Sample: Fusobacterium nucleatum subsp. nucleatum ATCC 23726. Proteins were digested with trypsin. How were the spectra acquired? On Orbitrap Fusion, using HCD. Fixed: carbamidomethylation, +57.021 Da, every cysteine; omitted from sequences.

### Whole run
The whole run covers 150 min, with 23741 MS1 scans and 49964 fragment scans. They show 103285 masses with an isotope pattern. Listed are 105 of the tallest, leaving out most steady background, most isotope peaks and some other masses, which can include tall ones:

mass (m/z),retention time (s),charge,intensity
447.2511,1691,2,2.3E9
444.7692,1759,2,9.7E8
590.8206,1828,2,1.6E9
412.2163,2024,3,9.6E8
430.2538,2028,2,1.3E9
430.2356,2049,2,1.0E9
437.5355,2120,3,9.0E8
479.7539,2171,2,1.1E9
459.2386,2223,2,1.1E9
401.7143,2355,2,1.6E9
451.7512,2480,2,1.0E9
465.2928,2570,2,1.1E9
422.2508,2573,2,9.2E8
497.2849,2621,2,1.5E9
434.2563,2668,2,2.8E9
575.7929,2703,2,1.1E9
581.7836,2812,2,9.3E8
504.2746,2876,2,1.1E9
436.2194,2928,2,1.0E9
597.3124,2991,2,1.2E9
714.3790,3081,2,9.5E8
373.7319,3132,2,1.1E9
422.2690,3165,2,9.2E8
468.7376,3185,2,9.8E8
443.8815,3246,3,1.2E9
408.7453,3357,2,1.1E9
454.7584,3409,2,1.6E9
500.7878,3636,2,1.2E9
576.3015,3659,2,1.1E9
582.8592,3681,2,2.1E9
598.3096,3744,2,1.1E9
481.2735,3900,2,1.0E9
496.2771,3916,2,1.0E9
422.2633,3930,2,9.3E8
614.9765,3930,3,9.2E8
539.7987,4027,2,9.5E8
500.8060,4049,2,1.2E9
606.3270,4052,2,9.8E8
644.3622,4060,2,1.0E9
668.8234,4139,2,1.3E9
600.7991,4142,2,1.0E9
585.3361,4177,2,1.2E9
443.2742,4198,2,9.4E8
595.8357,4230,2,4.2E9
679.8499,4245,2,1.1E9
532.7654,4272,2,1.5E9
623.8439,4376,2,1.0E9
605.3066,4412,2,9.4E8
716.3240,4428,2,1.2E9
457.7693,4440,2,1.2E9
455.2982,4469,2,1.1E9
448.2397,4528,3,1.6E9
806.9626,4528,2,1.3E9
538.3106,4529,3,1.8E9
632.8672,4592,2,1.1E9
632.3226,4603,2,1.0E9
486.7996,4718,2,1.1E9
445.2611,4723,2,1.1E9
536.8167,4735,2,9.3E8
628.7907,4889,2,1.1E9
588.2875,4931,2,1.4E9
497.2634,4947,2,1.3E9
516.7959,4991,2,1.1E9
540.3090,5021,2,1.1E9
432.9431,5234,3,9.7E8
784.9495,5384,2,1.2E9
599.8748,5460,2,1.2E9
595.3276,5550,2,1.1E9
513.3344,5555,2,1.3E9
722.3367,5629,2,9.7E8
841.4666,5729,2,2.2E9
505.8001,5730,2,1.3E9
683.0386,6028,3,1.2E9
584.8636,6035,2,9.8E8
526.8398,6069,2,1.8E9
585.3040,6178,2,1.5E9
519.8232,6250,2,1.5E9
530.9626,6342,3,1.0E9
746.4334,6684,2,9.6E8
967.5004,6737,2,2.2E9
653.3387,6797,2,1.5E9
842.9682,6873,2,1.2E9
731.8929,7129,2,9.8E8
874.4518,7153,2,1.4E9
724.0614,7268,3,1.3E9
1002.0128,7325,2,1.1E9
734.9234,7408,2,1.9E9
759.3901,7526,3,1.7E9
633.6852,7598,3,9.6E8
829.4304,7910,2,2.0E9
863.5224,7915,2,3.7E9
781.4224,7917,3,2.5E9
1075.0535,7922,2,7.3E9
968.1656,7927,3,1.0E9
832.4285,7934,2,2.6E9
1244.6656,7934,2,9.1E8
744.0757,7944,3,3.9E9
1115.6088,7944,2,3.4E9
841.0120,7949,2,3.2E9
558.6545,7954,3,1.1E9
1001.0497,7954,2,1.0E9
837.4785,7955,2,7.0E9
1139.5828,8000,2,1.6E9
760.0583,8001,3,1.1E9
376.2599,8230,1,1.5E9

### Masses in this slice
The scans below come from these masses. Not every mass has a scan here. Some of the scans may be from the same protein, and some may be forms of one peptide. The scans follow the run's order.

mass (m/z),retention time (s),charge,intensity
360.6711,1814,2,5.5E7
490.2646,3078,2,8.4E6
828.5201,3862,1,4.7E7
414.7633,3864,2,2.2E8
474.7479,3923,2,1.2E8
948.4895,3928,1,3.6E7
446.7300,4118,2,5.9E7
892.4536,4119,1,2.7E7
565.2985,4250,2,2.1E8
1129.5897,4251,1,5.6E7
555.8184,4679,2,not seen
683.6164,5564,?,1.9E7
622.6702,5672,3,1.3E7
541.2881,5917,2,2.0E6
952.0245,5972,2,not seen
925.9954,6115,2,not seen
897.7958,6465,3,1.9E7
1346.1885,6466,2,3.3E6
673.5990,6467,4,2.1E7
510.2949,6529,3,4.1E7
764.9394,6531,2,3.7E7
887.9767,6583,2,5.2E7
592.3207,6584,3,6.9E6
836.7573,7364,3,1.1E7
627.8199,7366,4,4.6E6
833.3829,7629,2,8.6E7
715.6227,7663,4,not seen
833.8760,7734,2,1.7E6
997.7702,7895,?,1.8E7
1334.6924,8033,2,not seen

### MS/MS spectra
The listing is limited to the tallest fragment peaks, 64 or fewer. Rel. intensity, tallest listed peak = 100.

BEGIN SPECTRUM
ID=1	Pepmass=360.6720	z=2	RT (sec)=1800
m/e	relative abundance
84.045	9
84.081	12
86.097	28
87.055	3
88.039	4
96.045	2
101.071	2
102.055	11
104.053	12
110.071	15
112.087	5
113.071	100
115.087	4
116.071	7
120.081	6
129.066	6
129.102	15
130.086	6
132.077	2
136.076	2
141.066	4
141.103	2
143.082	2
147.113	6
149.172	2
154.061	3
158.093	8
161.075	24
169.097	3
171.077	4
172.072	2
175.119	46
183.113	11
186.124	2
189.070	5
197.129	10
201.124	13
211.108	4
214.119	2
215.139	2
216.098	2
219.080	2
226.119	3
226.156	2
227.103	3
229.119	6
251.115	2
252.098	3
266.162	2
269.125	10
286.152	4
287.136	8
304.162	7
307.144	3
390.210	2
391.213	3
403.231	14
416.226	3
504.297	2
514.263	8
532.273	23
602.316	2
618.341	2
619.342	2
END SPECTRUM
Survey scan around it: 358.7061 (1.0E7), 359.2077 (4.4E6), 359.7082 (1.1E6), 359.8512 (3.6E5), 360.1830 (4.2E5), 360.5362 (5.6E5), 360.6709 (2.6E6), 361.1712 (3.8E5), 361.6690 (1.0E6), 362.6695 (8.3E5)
Best match: no reliable match

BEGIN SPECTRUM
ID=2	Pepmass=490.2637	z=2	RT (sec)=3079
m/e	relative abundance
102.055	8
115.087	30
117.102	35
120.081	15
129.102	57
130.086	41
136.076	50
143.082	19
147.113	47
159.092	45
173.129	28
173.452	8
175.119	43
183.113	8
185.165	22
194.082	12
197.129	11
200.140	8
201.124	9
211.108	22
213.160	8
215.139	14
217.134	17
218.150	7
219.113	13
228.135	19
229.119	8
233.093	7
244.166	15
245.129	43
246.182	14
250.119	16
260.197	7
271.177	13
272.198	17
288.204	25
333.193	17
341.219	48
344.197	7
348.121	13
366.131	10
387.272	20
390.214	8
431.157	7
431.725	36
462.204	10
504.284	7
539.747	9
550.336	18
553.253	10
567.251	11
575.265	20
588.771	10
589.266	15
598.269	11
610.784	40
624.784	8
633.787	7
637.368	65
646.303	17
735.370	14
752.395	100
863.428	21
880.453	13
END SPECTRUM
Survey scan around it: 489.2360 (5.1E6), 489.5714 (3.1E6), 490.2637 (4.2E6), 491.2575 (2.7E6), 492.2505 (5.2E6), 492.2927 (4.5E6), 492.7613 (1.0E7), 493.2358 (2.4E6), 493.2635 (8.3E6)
Best match: VQDSYVLR, 0.99
Protein: Histidine ammonia-lyase 1 (hutH1, Q8RFC2)
Identified fragments: 175.119 -> y1 +R | 288.204 -> y2 +L | 387.272 -> y3 +V | 550.336 -> y4 +Y | 637.368 -> y5 +S | 752.395 -> y6 +D | 880.453 -> y7 +Q | 228.135 -> b2 +VQ | 271.177 -> y2-NH3 | 735.370 -> y6-NH3 | 863.428 -> y7-NH3 | 431.725 -> y7-H2O(2+) | 211.108 -> b2-NH3 | 200.140 -> a2 | 348.121 -> internal DSY-H2O | 366.131 -> internal DSY | 136.076 -> imm(Y)

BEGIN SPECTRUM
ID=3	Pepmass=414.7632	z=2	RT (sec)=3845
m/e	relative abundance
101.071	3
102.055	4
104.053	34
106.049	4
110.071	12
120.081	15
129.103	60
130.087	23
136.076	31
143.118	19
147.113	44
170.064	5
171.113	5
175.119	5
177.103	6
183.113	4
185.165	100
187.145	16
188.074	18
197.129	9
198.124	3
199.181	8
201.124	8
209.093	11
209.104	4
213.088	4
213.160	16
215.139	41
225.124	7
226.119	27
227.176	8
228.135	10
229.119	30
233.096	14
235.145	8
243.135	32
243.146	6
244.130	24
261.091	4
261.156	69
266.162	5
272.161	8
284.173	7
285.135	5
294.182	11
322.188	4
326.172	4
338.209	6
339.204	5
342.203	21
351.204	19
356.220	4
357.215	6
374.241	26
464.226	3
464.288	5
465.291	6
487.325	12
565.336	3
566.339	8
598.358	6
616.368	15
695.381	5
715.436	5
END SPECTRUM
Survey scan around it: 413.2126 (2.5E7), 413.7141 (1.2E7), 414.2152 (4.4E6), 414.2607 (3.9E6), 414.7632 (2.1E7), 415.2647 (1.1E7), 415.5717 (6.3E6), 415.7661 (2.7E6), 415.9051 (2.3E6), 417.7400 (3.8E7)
Best match: LVELLNK, 0.99
Protein: Histidine ammonia-lyase 1 (hutH1, Q8RFC2)
Identified fragments: 147.113 -> y1 +K | 261.156 -> y2 +N | 374.241 -> y3 +L | 487.325 -> y4 +L | 616.368 -> y5 +E | 715.436 -> y6 +V | 213.160 -> b2 +LV | 342.203 -> b3 +E | 129.103 -> y1-H2O | 130.087 -> y1-NH3 | 243.146 -> y2-H2O | 244.130 -> y2-NH3 | 357.215 -> y3-NH3 | 598.358 -> y5-H2O | 185.165 -> a2 | 338.209 -> internal ELL-H2O | 356.220 -> internal ELL | 102.055 -> imm(E)

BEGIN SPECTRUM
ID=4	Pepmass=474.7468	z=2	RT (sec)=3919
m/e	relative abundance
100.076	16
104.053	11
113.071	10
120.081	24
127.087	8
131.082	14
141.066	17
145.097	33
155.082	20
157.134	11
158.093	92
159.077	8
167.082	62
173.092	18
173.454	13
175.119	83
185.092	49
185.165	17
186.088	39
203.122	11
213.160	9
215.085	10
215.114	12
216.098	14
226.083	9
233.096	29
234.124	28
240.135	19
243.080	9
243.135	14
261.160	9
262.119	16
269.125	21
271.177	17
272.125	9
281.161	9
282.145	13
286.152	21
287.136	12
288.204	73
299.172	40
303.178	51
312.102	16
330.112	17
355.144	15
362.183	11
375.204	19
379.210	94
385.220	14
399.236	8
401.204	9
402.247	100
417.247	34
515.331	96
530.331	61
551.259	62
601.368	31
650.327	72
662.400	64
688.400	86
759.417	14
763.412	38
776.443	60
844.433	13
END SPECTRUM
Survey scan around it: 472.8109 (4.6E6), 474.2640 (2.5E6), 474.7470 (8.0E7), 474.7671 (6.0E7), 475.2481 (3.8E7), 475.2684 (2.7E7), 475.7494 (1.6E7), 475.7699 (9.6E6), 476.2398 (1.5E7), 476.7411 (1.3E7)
Best match: NALVGDFGR, 0.85; else EMSALEIR, 0.05
Protein: ABC transporter, permease protein (gsiC, D5RBV2)
Identified fragments, assuming the first: 175.119 -> y1 +R | 379.210 -> y3 +FG | 551.259 -> y5 +GD | 650.327 -> y6 +V | 763.412 -> y7 +L | 186.088 -> b2 +NA | 299.172 -> b3 +L | 215.114 -> y2-NH3 | 362.183 -> y3-NH3 | 281.161 -> b3-H2O | 282.145 -> b3-NH3 | 158.093 -> a2 | 271.177 -> a3 | 272.125 -> internal VGD | 120.081 -> imm(F)
Another precursor seems to contribute: ATNFLVGAR [z=2] - 173.092 -> b2 | 287.136 -> b3 | 303.178 -> y3 | 402.247 -> y4 | 515.331 -> y5 | 662.400 -> y6 | 776.443 -> y7

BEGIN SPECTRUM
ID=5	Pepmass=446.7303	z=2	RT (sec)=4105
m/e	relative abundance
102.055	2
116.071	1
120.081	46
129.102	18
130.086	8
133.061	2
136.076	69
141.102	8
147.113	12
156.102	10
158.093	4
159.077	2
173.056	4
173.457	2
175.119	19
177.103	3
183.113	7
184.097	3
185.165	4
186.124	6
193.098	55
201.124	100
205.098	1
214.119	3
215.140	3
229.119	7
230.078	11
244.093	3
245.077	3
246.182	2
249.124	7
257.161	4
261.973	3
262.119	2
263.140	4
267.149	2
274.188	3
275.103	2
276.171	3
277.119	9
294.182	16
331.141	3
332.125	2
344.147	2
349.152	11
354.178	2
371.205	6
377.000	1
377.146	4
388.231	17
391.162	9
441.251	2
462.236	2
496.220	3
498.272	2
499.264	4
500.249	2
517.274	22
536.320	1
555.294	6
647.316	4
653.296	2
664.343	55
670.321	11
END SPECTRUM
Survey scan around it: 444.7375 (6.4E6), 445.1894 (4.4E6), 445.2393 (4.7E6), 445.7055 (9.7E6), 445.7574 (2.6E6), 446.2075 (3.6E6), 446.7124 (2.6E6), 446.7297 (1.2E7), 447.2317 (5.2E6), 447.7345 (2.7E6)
Best match: DIFENVR, 0.99
Protein: Histidine ammonia-lyase 1 (hutH1, Q8RFC2)
Identified fragments: 175.119 -> y1 +R | 274.188 -> y2 +V | 388.231 -> y3 +N | 517.274 -> y4 +E | 664.343 -> y5 +F | 229.119 -> b2 +DI | 158.093 -> y1-NH3 | 257.161 -> y2-NH3 | 371.205 -> y3-NH3 | 499.264 -> y4-H2O | 500.249 -> y4-NH3 | 647.316 -> y5-NH3 | 201.124 -> a2 | 186.124 -> internal NV-CO | 214.119 -> internal NV | 244.093 -> internal EN | 249.124 -> internal FE-CO | 277.119 -> internal FE | 391.162 -> internal FEN | 102.055 -> imm(E) | 120.081 -> imm(F)
Another precursor seems to contribute: GYDGGFFK [z=2] - 147.113 -> y1 | 294.182 -> y2 | 441.251 -> y3 | 498.272 -> y4 | 555.294 -> y5 | 670.321 -> y6

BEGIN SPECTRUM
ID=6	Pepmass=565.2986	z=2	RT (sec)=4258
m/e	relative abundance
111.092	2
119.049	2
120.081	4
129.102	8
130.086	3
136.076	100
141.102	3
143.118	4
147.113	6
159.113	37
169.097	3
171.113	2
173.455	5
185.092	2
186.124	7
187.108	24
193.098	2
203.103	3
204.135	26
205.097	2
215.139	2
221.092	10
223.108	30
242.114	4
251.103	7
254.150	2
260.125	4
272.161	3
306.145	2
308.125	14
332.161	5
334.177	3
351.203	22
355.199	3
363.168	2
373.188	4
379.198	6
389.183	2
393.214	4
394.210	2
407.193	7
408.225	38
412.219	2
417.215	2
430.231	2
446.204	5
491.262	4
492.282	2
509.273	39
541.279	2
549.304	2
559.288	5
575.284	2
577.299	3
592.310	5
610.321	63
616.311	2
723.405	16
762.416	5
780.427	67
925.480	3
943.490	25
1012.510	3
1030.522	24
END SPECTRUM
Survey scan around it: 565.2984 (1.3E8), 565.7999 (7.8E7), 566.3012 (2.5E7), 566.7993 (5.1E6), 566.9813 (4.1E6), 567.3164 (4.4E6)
Best match: VSYGITTGFGK, 0.99
Protein: Histidine ammonia-lyase 1 (hutH1, Q8RFC2)
Identified fragments: 147.113 -> y1 +K | 204.135 -> y2 +G | 351.203 -> y3 +F | 408.225 -> y4 +G | 509.273 -> y5 +T | 610.321 -> y6 +T | 723.405 -> y7 +I | 780.427 -> y8 +G | 943.490 -> y9 +Y | 1030.522 -> y10 +S | 187.108 -> b2 +VS | 407.193 -> b4 +YG | 129.102 -> y1-H2O | 130.086 -> y1-NH3 | 186.124 -> y2-H2O | 334.177 -> y3-NH3 | 491.262 -> y5-H2O | 592.310 -> y6-H2O | 762.416 -> y8-H2O | 925.480 -> y9-H2O | 1012.510 -> y10-H2O | 169.097 -> b2-H2O | 332.161 -> b3-H2O | 389.183 -> b4-H2O | 159.113 -> a2 | 379.198 -> a4 | 143.118 -> internal GI-CO | 171.113 -> internal GI | 185.092 -> internal TT-H2O | 193.098 -> internal YG-CO | 203.103 -> internal TT | 205.097 -> internal GF | 215.139 -> internal IT | 221.092 -> internal YG | 223.108 -> internal SY-CO | 242.114 -> internal TTG-H2O | 251.103 -> internal SY | 254.150 -> internal GIT-H2O | 260.125 -> internal TTG | 272.161 -> internal GIT | 306.145 -> internal TGF | 308.125 -> internal SYG | 363.168 -> internal TGFG | 120.081 -> imm(F) | 136.076 -> imm(Y)

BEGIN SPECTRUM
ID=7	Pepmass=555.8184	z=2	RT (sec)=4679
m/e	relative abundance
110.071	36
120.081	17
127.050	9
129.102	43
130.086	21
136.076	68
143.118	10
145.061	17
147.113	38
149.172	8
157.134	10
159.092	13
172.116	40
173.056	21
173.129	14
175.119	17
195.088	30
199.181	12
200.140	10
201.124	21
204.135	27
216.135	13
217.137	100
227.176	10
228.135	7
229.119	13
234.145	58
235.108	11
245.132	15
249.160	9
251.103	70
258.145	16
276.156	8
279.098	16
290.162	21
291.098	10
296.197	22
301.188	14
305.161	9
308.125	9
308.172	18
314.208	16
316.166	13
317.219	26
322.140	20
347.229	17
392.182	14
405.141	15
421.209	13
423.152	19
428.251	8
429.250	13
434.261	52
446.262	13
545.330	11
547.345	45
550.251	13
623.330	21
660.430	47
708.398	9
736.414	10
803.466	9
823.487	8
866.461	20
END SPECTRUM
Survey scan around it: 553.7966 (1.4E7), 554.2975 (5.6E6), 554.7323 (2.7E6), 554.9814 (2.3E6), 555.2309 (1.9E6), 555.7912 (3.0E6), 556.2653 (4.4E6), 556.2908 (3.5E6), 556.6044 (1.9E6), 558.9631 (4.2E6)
Best match: HGLPAFLVEK, 0.99
Protein: a variant or close relative of Histidine ammonia-lyase 1 (hutH1, Q8RFC2)
Identified fragments: 147.113 -> y1 +K | 276.156 -> y2 +E | 803.466 -> y7 | 195.088 -> b2 +HG | 308.172 -> b3 +L | 623.330 -> b6 +PAF | 736.414 -> b7 +L | 129.102 -> y1-H2O | 130.086 -> y1-NH3 | 258.145 -> y2-H2O | 290.162 -> b3-H2O | 110.071 -> imm(H) | 120.081 -> imm(F)

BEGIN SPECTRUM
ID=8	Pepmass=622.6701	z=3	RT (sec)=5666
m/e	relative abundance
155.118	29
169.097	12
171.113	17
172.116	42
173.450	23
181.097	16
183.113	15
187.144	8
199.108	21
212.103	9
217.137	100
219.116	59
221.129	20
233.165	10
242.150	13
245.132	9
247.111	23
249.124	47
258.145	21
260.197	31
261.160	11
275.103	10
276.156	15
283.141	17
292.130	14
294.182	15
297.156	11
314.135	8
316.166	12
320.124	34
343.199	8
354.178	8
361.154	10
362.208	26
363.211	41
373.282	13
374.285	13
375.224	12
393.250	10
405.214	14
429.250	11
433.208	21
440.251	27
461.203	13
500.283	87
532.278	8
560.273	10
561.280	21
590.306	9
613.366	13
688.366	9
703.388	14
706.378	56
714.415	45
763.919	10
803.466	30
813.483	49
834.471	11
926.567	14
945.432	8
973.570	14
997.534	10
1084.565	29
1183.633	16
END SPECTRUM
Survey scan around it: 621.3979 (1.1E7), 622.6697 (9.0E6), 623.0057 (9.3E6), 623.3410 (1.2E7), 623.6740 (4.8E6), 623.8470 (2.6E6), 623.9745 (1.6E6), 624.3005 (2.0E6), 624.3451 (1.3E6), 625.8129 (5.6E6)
Best match: M[Oxidation]VNPAINHGLPAFLVEK, 0.90
Protein: a variant or close relative of Histidine ammonia-lyase 1 (hutH1, Q8RFC2)
Identified fragments: 276.156 -> y2 +EK | 375.224 -> y3 +V | 803.466 -> y7 | 973.570 -> y9 +GL | 247.111 -> b2 +M[Oxidation]V | 361.154 -> b3 +N | 258.145 -> y2-H2O | 183.113 -> b2-CH4SO | 297.156 -> b3-CH4SO | 219.116 -> a2

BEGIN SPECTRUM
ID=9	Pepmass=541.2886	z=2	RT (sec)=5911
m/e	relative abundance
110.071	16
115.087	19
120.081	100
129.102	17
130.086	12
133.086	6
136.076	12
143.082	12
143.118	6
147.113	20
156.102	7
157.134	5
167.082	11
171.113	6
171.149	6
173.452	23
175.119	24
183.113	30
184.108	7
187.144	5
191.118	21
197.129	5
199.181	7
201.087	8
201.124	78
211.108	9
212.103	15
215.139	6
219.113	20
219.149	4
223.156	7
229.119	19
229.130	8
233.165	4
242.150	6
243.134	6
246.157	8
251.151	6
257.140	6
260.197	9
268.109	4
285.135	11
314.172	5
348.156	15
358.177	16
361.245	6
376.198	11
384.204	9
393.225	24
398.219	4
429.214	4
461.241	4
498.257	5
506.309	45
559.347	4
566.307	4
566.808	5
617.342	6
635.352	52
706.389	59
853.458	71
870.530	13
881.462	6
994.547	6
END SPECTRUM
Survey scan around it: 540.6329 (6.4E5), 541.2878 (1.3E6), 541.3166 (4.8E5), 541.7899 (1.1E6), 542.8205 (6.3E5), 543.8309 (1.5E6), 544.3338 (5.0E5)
Best match: EVFAEIFAR, 0.99
Protein: ABC transporter, permease protein (gsiC, D5RBV2)
Identified fragments: 175.119 -> y1 +R | 246.157 -> y2 +A | 393.225 -> y3 +F | 506.309 -> y4 +I | 635.352 -> y5 +E | 706.389 -> y6 +A | 853.458 -> y7 +F | 229.119 -> b2 +EV | 229.130 -> y2-NH3 | 376.198 -> y3-NH3 | 617.342 -> y5-H2O | 211.108 -> b2-H2O | 358.177 -> b3-H2O | 429.214 -> b4-H2O | 201.124 -> a2 | 191.118 -> internal FA-CO | 201.087 -> internal AE | 215.139 -> internal EI-CO | 219.113 -> internal FA | 243.134 -> internal EI | 314.172 -> internal AEI | 348.156 -> internal FAE | 461.241 -> internal FAEI | 120.081 -> imm(F)
Another precursor seems to contribute: AAVVFHIEEVYTLK [z=3] - 143.082 -> b2 | 147.113 -> y1 | 242.150 -> b3 | 260.197 -> y2 | 361.245 -> y3 | 881.462 -> y7 | 994.547 -> y8

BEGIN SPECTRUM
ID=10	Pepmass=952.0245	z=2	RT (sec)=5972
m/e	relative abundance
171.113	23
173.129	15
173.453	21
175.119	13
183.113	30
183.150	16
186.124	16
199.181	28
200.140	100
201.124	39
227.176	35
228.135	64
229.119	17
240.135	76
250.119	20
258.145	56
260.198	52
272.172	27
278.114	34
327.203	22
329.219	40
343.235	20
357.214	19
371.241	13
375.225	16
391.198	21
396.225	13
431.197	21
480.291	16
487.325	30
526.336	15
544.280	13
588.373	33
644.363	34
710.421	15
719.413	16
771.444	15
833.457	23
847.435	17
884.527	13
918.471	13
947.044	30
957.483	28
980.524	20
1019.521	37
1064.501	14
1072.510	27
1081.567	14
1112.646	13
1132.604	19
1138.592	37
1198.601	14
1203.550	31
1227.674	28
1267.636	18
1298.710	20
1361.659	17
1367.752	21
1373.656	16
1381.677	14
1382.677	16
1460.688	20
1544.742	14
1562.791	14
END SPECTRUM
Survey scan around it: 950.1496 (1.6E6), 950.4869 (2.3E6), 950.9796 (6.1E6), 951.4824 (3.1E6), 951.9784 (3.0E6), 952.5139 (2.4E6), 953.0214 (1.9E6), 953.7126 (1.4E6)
Best match: KVIGMELITACQAIDLK, 0.90
Protein: Histidine ammonia-lyase 1 (hutH1, Q8RFC2)
Identified fragments: 260.198 -> y2 +LK | 375.225 -> y3 +D | 847.435 -> y7 | 918.471 -> y8 +A | 1019.521 -> y9 +T | 1132.604 -> y10 +I | 1562.791 -> y14 | 771.444 -> b7 | 884.527 -> b8 +I | 357.214 -> y3-H2O | 1227.674 -> y11-H2O
Another precursor seems to contribute: VTGVYNEGTFNMTGGLLK [z=2] - 201.124 -> b2 | 258.145 -> b3 | 487.325 -> y5 | 588.373 -> y6 | 719.413 -> y7 | 833.457 -> y8 | 980.524 -> y9 | 1081.567 -> y10 | 1138.592 -> y11 | 1267.636 -> y12 | 1381.677 -> y13 | 1544.742 -> y14

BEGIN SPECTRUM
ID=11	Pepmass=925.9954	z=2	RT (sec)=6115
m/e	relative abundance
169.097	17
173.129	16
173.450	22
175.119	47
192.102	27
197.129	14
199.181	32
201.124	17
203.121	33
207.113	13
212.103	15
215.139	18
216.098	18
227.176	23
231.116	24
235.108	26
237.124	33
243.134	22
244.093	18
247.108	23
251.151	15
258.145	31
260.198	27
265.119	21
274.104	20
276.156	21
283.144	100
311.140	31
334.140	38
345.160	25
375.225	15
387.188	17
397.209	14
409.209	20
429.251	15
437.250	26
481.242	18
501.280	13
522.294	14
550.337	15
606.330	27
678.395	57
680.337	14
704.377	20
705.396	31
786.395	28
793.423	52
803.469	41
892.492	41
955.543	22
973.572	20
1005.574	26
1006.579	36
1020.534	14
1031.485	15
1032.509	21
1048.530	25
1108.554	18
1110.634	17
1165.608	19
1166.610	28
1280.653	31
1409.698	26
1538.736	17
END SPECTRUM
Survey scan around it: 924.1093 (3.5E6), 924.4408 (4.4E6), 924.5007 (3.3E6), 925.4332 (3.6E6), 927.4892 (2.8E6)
Relative to scan 8, the neutral mass is about 15.01 Da lighter. Recurring here: that scan's y2, y3, y7 and y9.
Best match: MVNPAIN[Deamidated]HGLPAFLVEK, 0.95
Protein: a variant or close relative of Histidine ammonia-lyase 1 (hutH1, Q8RFC2)
Identified fragments: 276.156 -> y2 +EK | 375.225 -> y3 +V | 803.469 -> y7 | 973.572 -> y9 +GL | 1110.634 -> y10 +H | 705.396 -> y13(2+) +AIN[Deamidated] | 231.116 -> b2 +MV | 345.160 -> b3 +N | 1048.530 -> b10 | 258.145 -> y2-H2O | 203.121 -> a2 | 1020.534 -> a10 | 397.209 -> internal PAIN[Deamidated] | 429.251 -> internal LPAF

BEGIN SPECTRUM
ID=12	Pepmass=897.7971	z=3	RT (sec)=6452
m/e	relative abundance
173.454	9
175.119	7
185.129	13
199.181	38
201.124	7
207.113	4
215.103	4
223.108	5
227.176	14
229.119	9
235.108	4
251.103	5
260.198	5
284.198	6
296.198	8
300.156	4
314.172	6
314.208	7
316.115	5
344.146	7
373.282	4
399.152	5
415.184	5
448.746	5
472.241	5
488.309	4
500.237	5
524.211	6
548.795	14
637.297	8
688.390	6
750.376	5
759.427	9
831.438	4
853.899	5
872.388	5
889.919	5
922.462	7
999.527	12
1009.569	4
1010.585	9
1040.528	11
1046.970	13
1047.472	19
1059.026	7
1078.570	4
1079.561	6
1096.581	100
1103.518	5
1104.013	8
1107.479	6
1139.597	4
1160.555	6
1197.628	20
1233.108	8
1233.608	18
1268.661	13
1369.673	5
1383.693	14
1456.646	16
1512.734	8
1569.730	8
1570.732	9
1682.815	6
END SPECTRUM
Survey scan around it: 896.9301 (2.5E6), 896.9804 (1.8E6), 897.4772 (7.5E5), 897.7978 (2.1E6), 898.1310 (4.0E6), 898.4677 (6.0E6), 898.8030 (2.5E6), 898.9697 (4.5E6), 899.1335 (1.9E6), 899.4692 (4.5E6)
Best match: IISYVSEDRPMYIDIHAAEDLIK, 0.90
Protein: Histidine ammonia-lyase 1 (hutH1, Q8RFC2)
Identified fragments: 260.198 -> y2 +IK | 373.282 -> y3 +L | 488.309 -> y4 +D | 688.390 -> y6 +AE | 759.427 -> y7 +A | 448.746 -> y8(2+) +H | 1009.569 -> y9 +I | 1233.108 -> y21(2+) | 227.176 -> b2 +II | 314.208 -> b3 +S | 1682.815 -> b14 | 296.198 -> b3-H2O | 199.181 -> a2 | 316.115 -> internal AED | 1233.608 -> y21(2+) 13C

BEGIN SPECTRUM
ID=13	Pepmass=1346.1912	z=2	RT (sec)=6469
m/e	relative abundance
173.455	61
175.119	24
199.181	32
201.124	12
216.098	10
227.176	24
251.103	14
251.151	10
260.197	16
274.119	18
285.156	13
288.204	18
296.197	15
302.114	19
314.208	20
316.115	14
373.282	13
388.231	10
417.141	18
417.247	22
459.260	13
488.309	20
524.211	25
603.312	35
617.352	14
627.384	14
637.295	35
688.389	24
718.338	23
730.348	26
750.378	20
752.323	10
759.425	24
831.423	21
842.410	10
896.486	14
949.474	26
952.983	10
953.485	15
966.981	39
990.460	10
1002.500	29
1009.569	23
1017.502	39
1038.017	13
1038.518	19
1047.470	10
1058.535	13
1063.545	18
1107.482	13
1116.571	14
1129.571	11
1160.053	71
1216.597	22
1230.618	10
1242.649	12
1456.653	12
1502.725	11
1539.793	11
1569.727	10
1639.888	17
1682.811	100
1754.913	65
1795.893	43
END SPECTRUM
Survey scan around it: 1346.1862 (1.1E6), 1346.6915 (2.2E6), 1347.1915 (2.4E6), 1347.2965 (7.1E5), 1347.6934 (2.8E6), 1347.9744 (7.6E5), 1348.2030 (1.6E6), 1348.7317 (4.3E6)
The same neutral mass as scan 12, in a different charge state and at about the same time. The peaks in common include scan 12's b3, b14, y2, y3, y4, y6, y7 and y9.
Best match: IISYVSEDRPMYIDIHAAEDLIK, 0.99
Protein: Histidine ammonia-lyase 1 (hutH1, Q8RFC2)
Identified fragments: 260.197 -> y2 +IK | 373.282 -> y3 +L | 488.309 -> y4 +D | 617.352 -> y5 +E | 688.389 -> y6 +A | 759.425 -> y7 +A | 896.486 -> y8 +H | 1009.569 -> y9 +I | 227.176 -> b2 +II | 314.208 -> b3 +S | 1063.545 -> b9 | 1682.811 -> b14 | 1795.893 -> b15 +I | 966.981 -> b16(2+) +H | 1002.500 -> b17(2+) +A | 1038.017 -> b18(2+) +A | 1160.053 -> b20(2+) +ED | 1216.597 -> b21(2+) +L | 296.197 -> b3-H2O | 459.260 -> b4-H2O | 199.181 -> a2 | 201.124 -> internal IS | 251.103 -> internal SY | 251.151 -> internal IH | 316.115 -> internal AED | 1038.518 -> b18(2+) 13C

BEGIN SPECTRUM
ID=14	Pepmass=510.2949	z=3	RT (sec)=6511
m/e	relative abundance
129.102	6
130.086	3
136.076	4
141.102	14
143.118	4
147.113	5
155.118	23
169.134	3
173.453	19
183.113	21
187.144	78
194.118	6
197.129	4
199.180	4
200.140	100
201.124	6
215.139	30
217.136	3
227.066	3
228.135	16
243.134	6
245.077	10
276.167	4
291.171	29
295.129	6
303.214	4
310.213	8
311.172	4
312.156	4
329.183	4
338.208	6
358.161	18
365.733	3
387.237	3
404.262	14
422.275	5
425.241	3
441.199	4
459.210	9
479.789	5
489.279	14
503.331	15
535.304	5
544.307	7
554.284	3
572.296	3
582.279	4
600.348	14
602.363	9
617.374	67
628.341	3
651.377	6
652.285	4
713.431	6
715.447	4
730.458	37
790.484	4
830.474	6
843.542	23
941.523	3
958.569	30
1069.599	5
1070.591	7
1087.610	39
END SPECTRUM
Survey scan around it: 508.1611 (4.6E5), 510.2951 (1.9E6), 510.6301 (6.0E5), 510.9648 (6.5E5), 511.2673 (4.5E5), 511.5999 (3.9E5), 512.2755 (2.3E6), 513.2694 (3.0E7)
Best match: NITLEDLINVTRK, 0.99
Protein: Histidine ammonia-lyase 1 (hutH1, Q8RFC2)
Identified fragments: 147.113 -> y1 +K | 303.214 -> y2 +R | 404.262 -> y3 +T | 503.331 -> y4 +V | 617.374 -> y5 +N | 730.458 -> y6 +I | 365.733 -> y6(2+) | 843.542 -> y7 +L | 422.275 -> y7(2+) | 958.569 -> y8 +D | 479.789 -> y8(2+) | 1087.610 -> y9 +E | 544.307 -> y9(2+) | 651.377 -> y11(2+) +TL | 228.135 -> b2 +NI | 329.183 -> b3 +T | 129.102 -> y1-H2O | 130.086 -> y1-NH3 | 387.237 -> y3-NH3 | 600.348 -> y5-NH3 | 713.431 -> y6-NH3 | 1069.599 -> y9-H2O | 1070.591 -> y9-NH3 | 535.304 -> y9-H2O(2+) | 311.172 -> b3-H2O | 312.156 -> b3-NH3 | 425.241 -> b4-NH3 | 554.284 -> b5-NH3 | 200.140 -> a2 | 183.113 -> internal VT-H2O | 187.144 -> internal IT-CO | 197.129 -> internal IT-H2O | 201.124 -> internal VT | 215.139 -> internal IT | 227.066 -> internal ED-H2O | 243.134 -> internal LE | 245.077 -> internal ED | 358.161 -> internal LED | 459.210 -> internal TLED

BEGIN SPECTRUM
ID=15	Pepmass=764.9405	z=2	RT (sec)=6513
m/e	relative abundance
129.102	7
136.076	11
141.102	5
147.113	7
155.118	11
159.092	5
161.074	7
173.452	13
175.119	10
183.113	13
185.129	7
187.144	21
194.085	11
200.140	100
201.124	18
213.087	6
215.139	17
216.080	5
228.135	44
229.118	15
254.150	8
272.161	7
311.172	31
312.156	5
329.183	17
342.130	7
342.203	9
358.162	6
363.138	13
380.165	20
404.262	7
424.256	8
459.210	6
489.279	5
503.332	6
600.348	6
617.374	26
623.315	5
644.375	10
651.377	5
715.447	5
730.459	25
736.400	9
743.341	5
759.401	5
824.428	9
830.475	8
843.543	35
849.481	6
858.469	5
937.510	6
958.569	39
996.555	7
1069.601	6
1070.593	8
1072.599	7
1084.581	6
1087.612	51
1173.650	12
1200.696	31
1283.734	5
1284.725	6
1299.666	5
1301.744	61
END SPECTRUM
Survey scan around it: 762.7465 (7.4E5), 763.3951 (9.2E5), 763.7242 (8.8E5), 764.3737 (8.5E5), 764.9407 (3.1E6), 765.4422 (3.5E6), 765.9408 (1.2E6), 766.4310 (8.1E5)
Same neutral mass as scan 14, at another charge and at about the same time. Shared peaks include scan 14's y3, y4, y5, y6, y7, y8, y9 and y11(2+).
Best match: NITLEDLINVTRK, 0.99
Protein: Histidine ammonia-lyase 1 (hutH1, Q8RFC2)
Identified fragments: 147.113 -> y1 +K | 404.262 -> y3 +TR | 503.332 -> y4 +V | 617.374 -> y5 +N | 730.459 -> y6 +I | 843.543 -> y7 +L | 958.569 -> y8 +D | 1087.612 -> y9 +E | 1200.696 -> y10 +L | 1301.744 -> y11 +T | 651.377 -> y11(2+) | 228.135 -> b2 +NI | 329.183 -> b3 +T | 129.102 -> y1-H2O | 600.348 -> y5-NH3 | 1069.601 -> y9-H2O | 1070.593 -> y9-NH3 | 1283.734 -> y11-H2O | 1284.725 -> y11-NH3 | 311.172 -> b3-H2O | 312.156 -> b3-NH3 | 424.256 -> b4-H2O | 200.140 -> a2 | 183.113 -> internal VT-H2O | 187.144 -> internal IT-CO | 201.124 -> internal VT | 215.139 -> internal IT | 229.118 -> internal DL | 342.203 -> internal DLI | 358.162 -> internal LED | 459.210 -> internal TLED

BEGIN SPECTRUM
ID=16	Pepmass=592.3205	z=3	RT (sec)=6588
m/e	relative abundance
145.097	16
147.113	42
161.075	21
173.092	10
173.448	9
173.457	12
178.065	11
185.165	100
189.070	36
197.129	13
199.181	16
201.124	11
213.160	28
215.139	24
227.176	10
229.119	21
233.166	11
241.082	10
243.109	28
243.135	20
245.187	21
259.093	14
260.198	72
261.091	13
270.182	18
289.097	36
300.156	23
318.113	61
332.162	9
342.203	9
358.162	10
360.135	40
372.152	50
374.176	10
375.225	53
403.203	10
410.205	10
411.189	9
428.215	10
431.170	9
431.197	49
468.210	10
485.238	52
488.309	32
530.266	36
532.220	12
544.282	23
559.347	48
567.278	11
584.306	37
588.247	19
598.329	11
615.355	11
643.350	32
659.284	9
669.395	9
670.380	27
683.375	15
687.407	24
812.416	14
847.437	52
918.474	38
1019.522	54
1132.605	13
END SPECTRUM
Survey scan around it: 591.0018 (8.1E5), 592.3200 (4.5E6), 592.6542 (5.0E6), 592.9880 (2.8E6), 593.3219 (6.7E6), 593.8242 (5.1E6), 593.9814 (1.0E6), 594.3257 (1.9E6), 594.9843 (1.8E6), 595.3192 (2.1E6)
Relative to scan 10, this peptide measures about 128.09 Da lighter. Shared peaks include scan 10's y2, y3, y7, y8, y9 and y10. Shifted by that mass: that scan's b7 to 643.350 (b6 here).
Best match: VIGMELITACQAIDLK, 0.99
Protein: Histidine ammonia-lyase 1 (hutH1, Q8RFC2)
Identified fragments: 147.113 -> y1 +K | 260.198 -> y2 +L | 375.225 -> y3 +D | 488.309 -> y4 +I | 559.347 -> y5 +A | 687.407 -> y6 +Q | 847.437 -> y7 +C | 918.474 -> y8 +A | 1019.522 -> y9 +T | 1132.605 -> y10 +I | 213.160 -> b2 +VI | 270.182 -> b3 +G | 530.266 -> b5 +ME | 643.350 -> b6 +L | 669.395 -> y6-H2O | 670.380 -> y6-NH3 | 185.165 -> a2 | 615.355 -> a6 | 145.097 -> internal TA-CO | 161.075 -> internal GM-CO | 173.092 -> internal TA | 189.070 -> internal GM | 197.129 -> internal IT-H2O | 199.181 -> internal LI-CO | 201.124 -> internal ID-CO | 215.139 -> internal IT | 227.176 -> internal LI | 229.119 -> internal ID | 243.135 -> internal EL | 261.091 -> internal ME | 289.097 -> internal CQ | 300.156 -> internal AID | 318.113 -> internal GME | 342.203 -> internal IDL | 360.135 -> internal ACQ | 374.176 -> internal MEL | 428.215 -> internal QAID | 431.170 -> internal ACQA | 431.197 -> internal IGME

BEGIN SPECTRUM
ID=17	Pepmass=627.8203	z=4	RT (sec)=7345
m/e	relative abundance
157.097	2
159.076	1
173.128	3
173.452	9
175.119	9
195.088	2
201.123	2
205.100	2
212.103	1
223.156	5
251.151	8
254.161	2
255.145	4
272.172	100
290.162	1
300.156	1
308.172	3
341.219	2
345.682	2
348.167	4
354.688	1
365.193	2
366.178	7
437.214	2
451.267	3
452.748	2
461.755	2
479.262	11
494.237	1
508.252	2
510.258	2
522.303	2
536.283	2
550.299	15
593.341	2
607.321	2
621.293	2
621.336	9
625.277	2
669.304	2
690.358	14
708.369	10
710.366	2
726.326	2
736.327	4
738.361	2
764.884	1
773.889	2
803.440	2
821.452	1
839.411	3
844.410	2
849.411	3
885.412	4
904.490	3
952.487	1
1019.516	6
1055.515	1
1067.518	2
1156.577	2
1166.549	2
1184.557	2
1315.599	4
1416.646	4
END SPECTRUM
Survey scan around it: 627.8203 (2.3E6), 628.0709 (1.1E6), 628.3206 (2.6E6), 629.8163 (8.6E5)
Best match: HLDIAASLTMEGLHGIIDAYDPR, 0.99
Protein: Histidine ammonia-lyase 1 (hutH1, Q8RFC2)
Identified fragments: 175.119 -> y1 +R | 272.172 -> y2 +P | 736.327 -> y6 | 849.411 -> y7 +I | 1019.516 -> y9 +GI | 510.258 -> y9(2+) | 1156.577 -> y10 +H | 844.410 -> y15(2+) | 251.151 -> b2 +HL | 366.178 -> b3 +D | 479.262 -> b4 +I | 550.299 -> b5 +A | 621.336 -> b6 +A | 708.369 -> b7 +S | 354.688 -> b7(2+) | 821.452 -> b8 +L | 461.755 -> b9(2+) +T | 773.889 -> b15(2+) | 254.161 -> y2-H2O | 255.145 -> y2-NH3 | 348.167 -> b3-H2O | 690.358 -> b7-H2O | 345.682 -> b7-H2O(2+) | 803.440 -> b8-H2O | 904.490 -> b9-H2O | 452.748 -> b9-H2O(2+) | 764.884 -> b15-H2O(2+) | 223.156 -> a2 | 451.267 -> a4 | 522.303 -> a5 | 593.341 -> a6 | 159.076 -> internal AS | 173.128 -> internal SL-CO | 195.088 -> internal HG | 201.123 -> internal SL | 300.156 -> internal DIA | 308.172 -> internal GLH | 365.193 -> internal GLHG | 437.214 -> internal EGLH

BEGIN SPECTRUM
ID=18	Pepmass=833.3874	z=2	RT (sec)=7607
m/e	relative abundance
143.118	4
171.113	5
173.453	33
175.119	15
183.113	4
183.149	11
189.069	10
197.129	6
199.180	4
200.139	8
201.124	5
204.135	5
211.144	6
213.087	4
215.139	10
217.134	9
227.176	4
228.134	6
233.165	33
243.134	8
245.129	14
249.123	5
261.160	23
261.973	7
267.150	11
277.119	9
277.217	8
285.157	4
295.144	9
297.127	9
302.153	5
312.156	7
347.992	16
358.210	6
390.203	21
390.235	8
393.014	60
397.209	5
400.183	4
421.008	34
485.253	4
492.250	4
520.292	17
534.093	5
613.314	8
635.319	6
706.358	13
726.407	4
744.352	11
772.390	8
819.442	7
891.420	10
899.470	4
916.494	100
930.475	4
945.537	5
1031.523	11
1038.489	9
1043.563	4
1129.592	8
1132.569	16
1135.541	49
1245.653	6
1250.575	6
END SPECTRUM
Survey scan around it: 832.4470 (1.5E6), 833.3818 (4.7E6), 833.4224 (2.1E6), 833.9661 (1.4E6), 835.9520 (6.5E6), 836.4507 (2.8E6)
Best match: MGLNDPFFMQYFR, 0.90
Protein: ABC transporter, permease protein (gsiC, D5RBV2)
Identified fragments: 175.119 -> y1 +R | 485.253 -> y3 +YF | 613.314 -> y4 +Q | 744.352 -> y5 +M | 891.420 -> y6 +F | 1038.489 -> y7 +F | 1135.541 -> y8 +P | 1250.575 -> y9 +D | 189.069 -> b2 +MG | 302.153 -> b3 +L

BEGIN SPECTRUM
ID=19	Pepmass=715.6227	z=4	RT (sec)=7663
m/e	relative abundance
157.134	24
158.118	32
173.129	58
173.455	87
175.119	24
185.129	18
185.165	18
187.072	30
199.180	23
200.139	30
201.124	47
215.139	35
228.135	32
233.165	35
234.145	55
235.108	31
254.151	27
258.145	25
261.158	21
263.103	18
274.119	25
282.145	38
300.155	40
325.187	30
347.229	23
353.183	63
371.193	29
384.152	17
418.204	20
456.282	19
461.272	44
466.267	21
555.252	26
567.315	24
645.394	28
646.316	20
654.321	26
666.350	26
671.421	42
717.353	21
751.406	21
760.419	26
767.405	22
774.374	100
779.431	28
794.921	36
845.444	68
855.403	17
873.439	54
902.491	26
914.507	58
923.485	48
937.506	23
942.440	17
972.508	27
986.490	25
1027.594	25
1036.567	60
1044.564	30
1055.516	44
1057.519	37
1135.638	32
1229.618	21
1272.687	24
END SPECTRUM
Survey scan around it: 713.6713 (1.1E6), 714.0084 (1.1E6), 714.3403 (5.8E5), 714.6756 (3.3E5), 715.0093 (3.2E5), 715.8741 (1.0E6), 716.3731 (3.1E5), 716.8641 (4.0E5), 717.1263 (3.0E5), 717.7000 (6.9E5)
Best match: EGLALTN[Deamidated]GTQALTSTGAHVLYDAINLSK, 0.85
Protein: Histidine ammonia-lyase 1 (hutH1, Q8RFC2)
Identified fragments: 234.145 -> y2 +SK | 347.229 -> y3 +L | 461.272 -> y4 +N | 645.394 -> y6 +AI | 760.419 -> y7 +D | 923.485 -> y8 +Y | 1036.567 -> y9 +L | 1135.638 -> y10 +V | 1272.687 -> y11 +H | 751.406 -> y14(2+) +TGA | 794.921 -> y15(2+) +S | 845.444 -> y16(2+) +T | 937.506 -> y18(2+) +AL | 187.072 -> b2 +EG | 300.155 -> b3 +L | 371.193 -> b4 +A | 1057.519 -> b11 | 282.145 -> b3-H2O | 353.183 -> b4-H2O | 466.267 -> b5-H2O | 567.315 -> b6-H2O

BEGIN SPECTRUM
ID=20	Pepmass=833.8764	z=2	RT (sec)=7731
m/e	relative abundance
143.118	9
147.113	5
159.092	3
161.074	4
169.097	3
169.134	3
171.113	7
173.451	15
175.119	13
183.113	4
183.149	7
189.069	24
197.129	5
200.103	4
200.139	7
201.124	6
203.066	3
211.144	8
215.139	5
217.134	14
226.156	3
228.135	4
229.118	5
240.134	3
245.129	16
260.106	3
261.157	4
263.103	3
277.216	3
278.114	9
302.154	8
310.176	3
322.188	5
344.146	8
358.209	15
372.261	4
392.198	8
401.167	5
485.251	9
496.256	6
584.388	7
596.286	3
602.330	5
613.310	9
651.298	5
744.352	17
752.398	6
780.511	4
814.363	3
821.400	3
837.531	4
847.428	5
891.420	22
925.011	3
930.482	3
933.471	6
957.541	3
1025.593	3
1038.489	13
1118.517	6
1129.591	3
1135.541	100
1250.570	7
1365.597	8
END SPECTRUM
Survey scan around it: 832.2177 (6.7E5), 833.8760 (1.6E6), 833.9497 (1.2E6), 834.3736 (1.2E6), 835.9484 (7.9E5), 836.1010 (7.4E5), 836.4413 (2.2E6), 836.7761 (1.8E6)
Compared with scan 18, this peptide measures about 0.98 Da heavier. Recurring here: scan 18's y1, y3, y4, y5, y6, y7, y8 and y9.
Best match: MGLN[Deamidated]DPFFMQYFR, 0.99
Protein: ABC transporter, permease protein (gsiC, D5RBV2)
Identified fragments: 175.119 -> y1 +R | 322.188 -> y2 +F | 485.251 -> y3 +Y | 613.310 -> y4 +Q | 744.352 -> y5 +M | 891.420 -> y6 +F | 1038.489 -> y7 +F | 1135.541 -> y8 +P | 1250.570 -> y9 +D | 1365.597 -> y10 +N[Deamidated] | 189.069 -> b2 +MG | 302.154 -> b3 +L | 596.286 -> y4-NH3 | 1118.517 -> y8-NH3 | 161.074 -> a2 | 143.118 -> internal GL-CO | 171.113 -> internal GL | 201.124 -> internal LN[Deamidated]-CO | 217.134 -> internal PF-CO | 229.118 -> internal LN[Deamidated] | 245.129 -> internal PF | 260.106 -> internal MQ | 344.146 -> internal LN[Deamidated]D | 392.198 -> internal PFF | 401.167 -> internal GLN[Deamidated]D | 651.298 -> internal PFFMQ | 814.363 -> internal PFFMQY

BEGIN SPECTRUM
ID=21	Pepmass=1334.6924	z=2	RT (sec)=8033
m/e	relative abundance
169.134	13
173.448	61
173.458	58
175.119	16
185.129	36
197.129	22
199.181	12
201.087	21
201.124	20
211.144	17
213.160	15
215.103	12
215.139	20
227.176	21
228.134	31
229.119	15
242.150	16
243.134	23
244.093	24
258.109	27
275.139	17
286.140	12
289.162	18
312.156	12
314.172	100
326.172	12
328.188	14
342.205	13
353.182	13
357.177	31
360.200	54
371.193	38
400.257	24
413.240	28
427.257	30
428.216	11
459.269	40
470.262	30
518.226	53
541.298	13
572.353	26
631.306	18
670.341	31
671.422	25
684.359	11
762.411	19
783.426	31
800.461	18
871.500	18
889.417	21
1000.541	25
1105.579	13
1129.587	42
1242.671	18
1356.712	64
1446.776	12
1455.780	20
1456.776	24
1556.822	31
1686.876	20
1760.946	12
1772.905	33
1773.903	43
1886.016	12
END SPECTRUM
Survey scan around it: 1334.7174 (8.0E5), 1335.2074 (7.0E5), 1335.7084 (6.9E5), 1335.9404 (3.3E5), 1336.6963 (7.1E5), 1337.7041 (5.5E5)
Best match: unassigned
Several fragments fit a peptide of similar m/z: IAEIVQEISETVNLEEAEVIVAGGR [z=2] - 175.119 -> y1 | 185.129 -> b2 | 289.162 -> y3 | 314.172 -> b3 | 360.200 -> y4 | 427.257 -> b4 | 459.269 -> y5 | 572.353 -> y6 | 671.422 -> y7 | 783.426 -> b7 | 800.461 -> y8 | 871.500 -> y9 | 1000.541 -> y10 | 1129.587 -> y11 | 1242.671 -> y12 | 1356.712 -> y13 | 1455.780 -> y14 | 1556.822 -> y15 | 1772.905 -> y17

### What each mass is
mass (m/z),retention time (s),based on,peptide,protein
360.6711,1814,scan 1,unknown,-
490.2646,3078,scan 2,VQDSYVLR,hutH1
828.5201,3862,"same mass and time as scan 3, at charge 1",LVELLNK,hutH1
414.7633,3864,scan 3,LVELLNK,hutH1
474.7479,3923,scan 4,NALVGDFGR,gsiC
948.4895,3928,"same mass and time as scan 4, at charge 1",NALVGDFGR,gsiC
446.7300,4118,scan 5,DIFENVR,hutH1
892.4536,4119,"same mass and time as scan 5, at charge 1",DIFENVR,hutH1
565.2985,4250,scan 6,VSYGITTGFGK,hutH1
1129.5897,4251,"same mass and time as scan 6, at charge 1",VSYGITTGFGK,hutH1
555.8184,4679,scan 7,HGLPAFLVEK,a variant or close relative of hutH1
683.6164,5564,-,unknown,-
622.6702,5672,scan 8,M[Oxidation]VNPAINHGLPAFLVEK,a variant or close relative of hutH1
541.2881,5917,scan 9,EVFAEIFAR,gsiC
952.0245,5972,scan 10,KVIGMELITACQAIDLK,hutH1
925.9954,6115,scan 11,MVNPAIN[Deamidated]HGLPAFLVEK,a variant or close relative of hutH1
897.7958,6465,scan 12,IISYVSEDRPMYIDIHAAEDLIK,hutH1
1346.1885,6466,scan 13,IISYVSEDRPMYIDIHAAEDLIK,hutH1
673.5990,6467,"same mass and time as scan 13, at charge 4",IISYVSEDRPMYIDIHAAEDLIK,hutH1
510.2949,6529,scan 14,NITLEDLINVTRK,hutH1
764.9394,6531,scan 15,NITLEDLINVTRK,hutH1
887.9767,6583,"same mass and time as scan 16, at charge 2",VIGMELITACQAIDLK,hutH1
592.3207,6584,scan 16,VIGMELITACQAIDLK,hutH1
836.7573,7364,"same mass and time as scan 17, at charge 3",HLDIAASLTMEGLHGIIDAYDPR,hutH1
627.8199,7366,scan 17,HLDIAASLTMEGLHGIIDAYDPR,hutH1
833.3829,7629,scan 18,MGLNDPFFMQYFR,gsiC
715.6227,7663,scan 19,EGLALTN[Deamidated]GTQALTSTGAHVLYDAINLSK,hutH1
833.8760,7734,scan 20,MGLN[Deamidated]DPFFMQYFR,gsiC
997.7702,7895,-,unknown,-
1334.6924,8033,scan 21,unknown,-

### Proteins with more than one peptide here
- Scans 2, 3, 5, 6, 7, 8, 10, 11, 12, 13, 14, 15, 16, 17 and 19: 12 peptides of Histidine ammonia-lyase 1 (hutH1, Q8RFC2) or of its close relatives.
- Scans 4, 9, 18 and 20: 3 peptides of ABC transporter, permease protein (gsiC, D5RBV2). These scans cover residues 55-67, 71-79 and 86-94 of its 308 residues.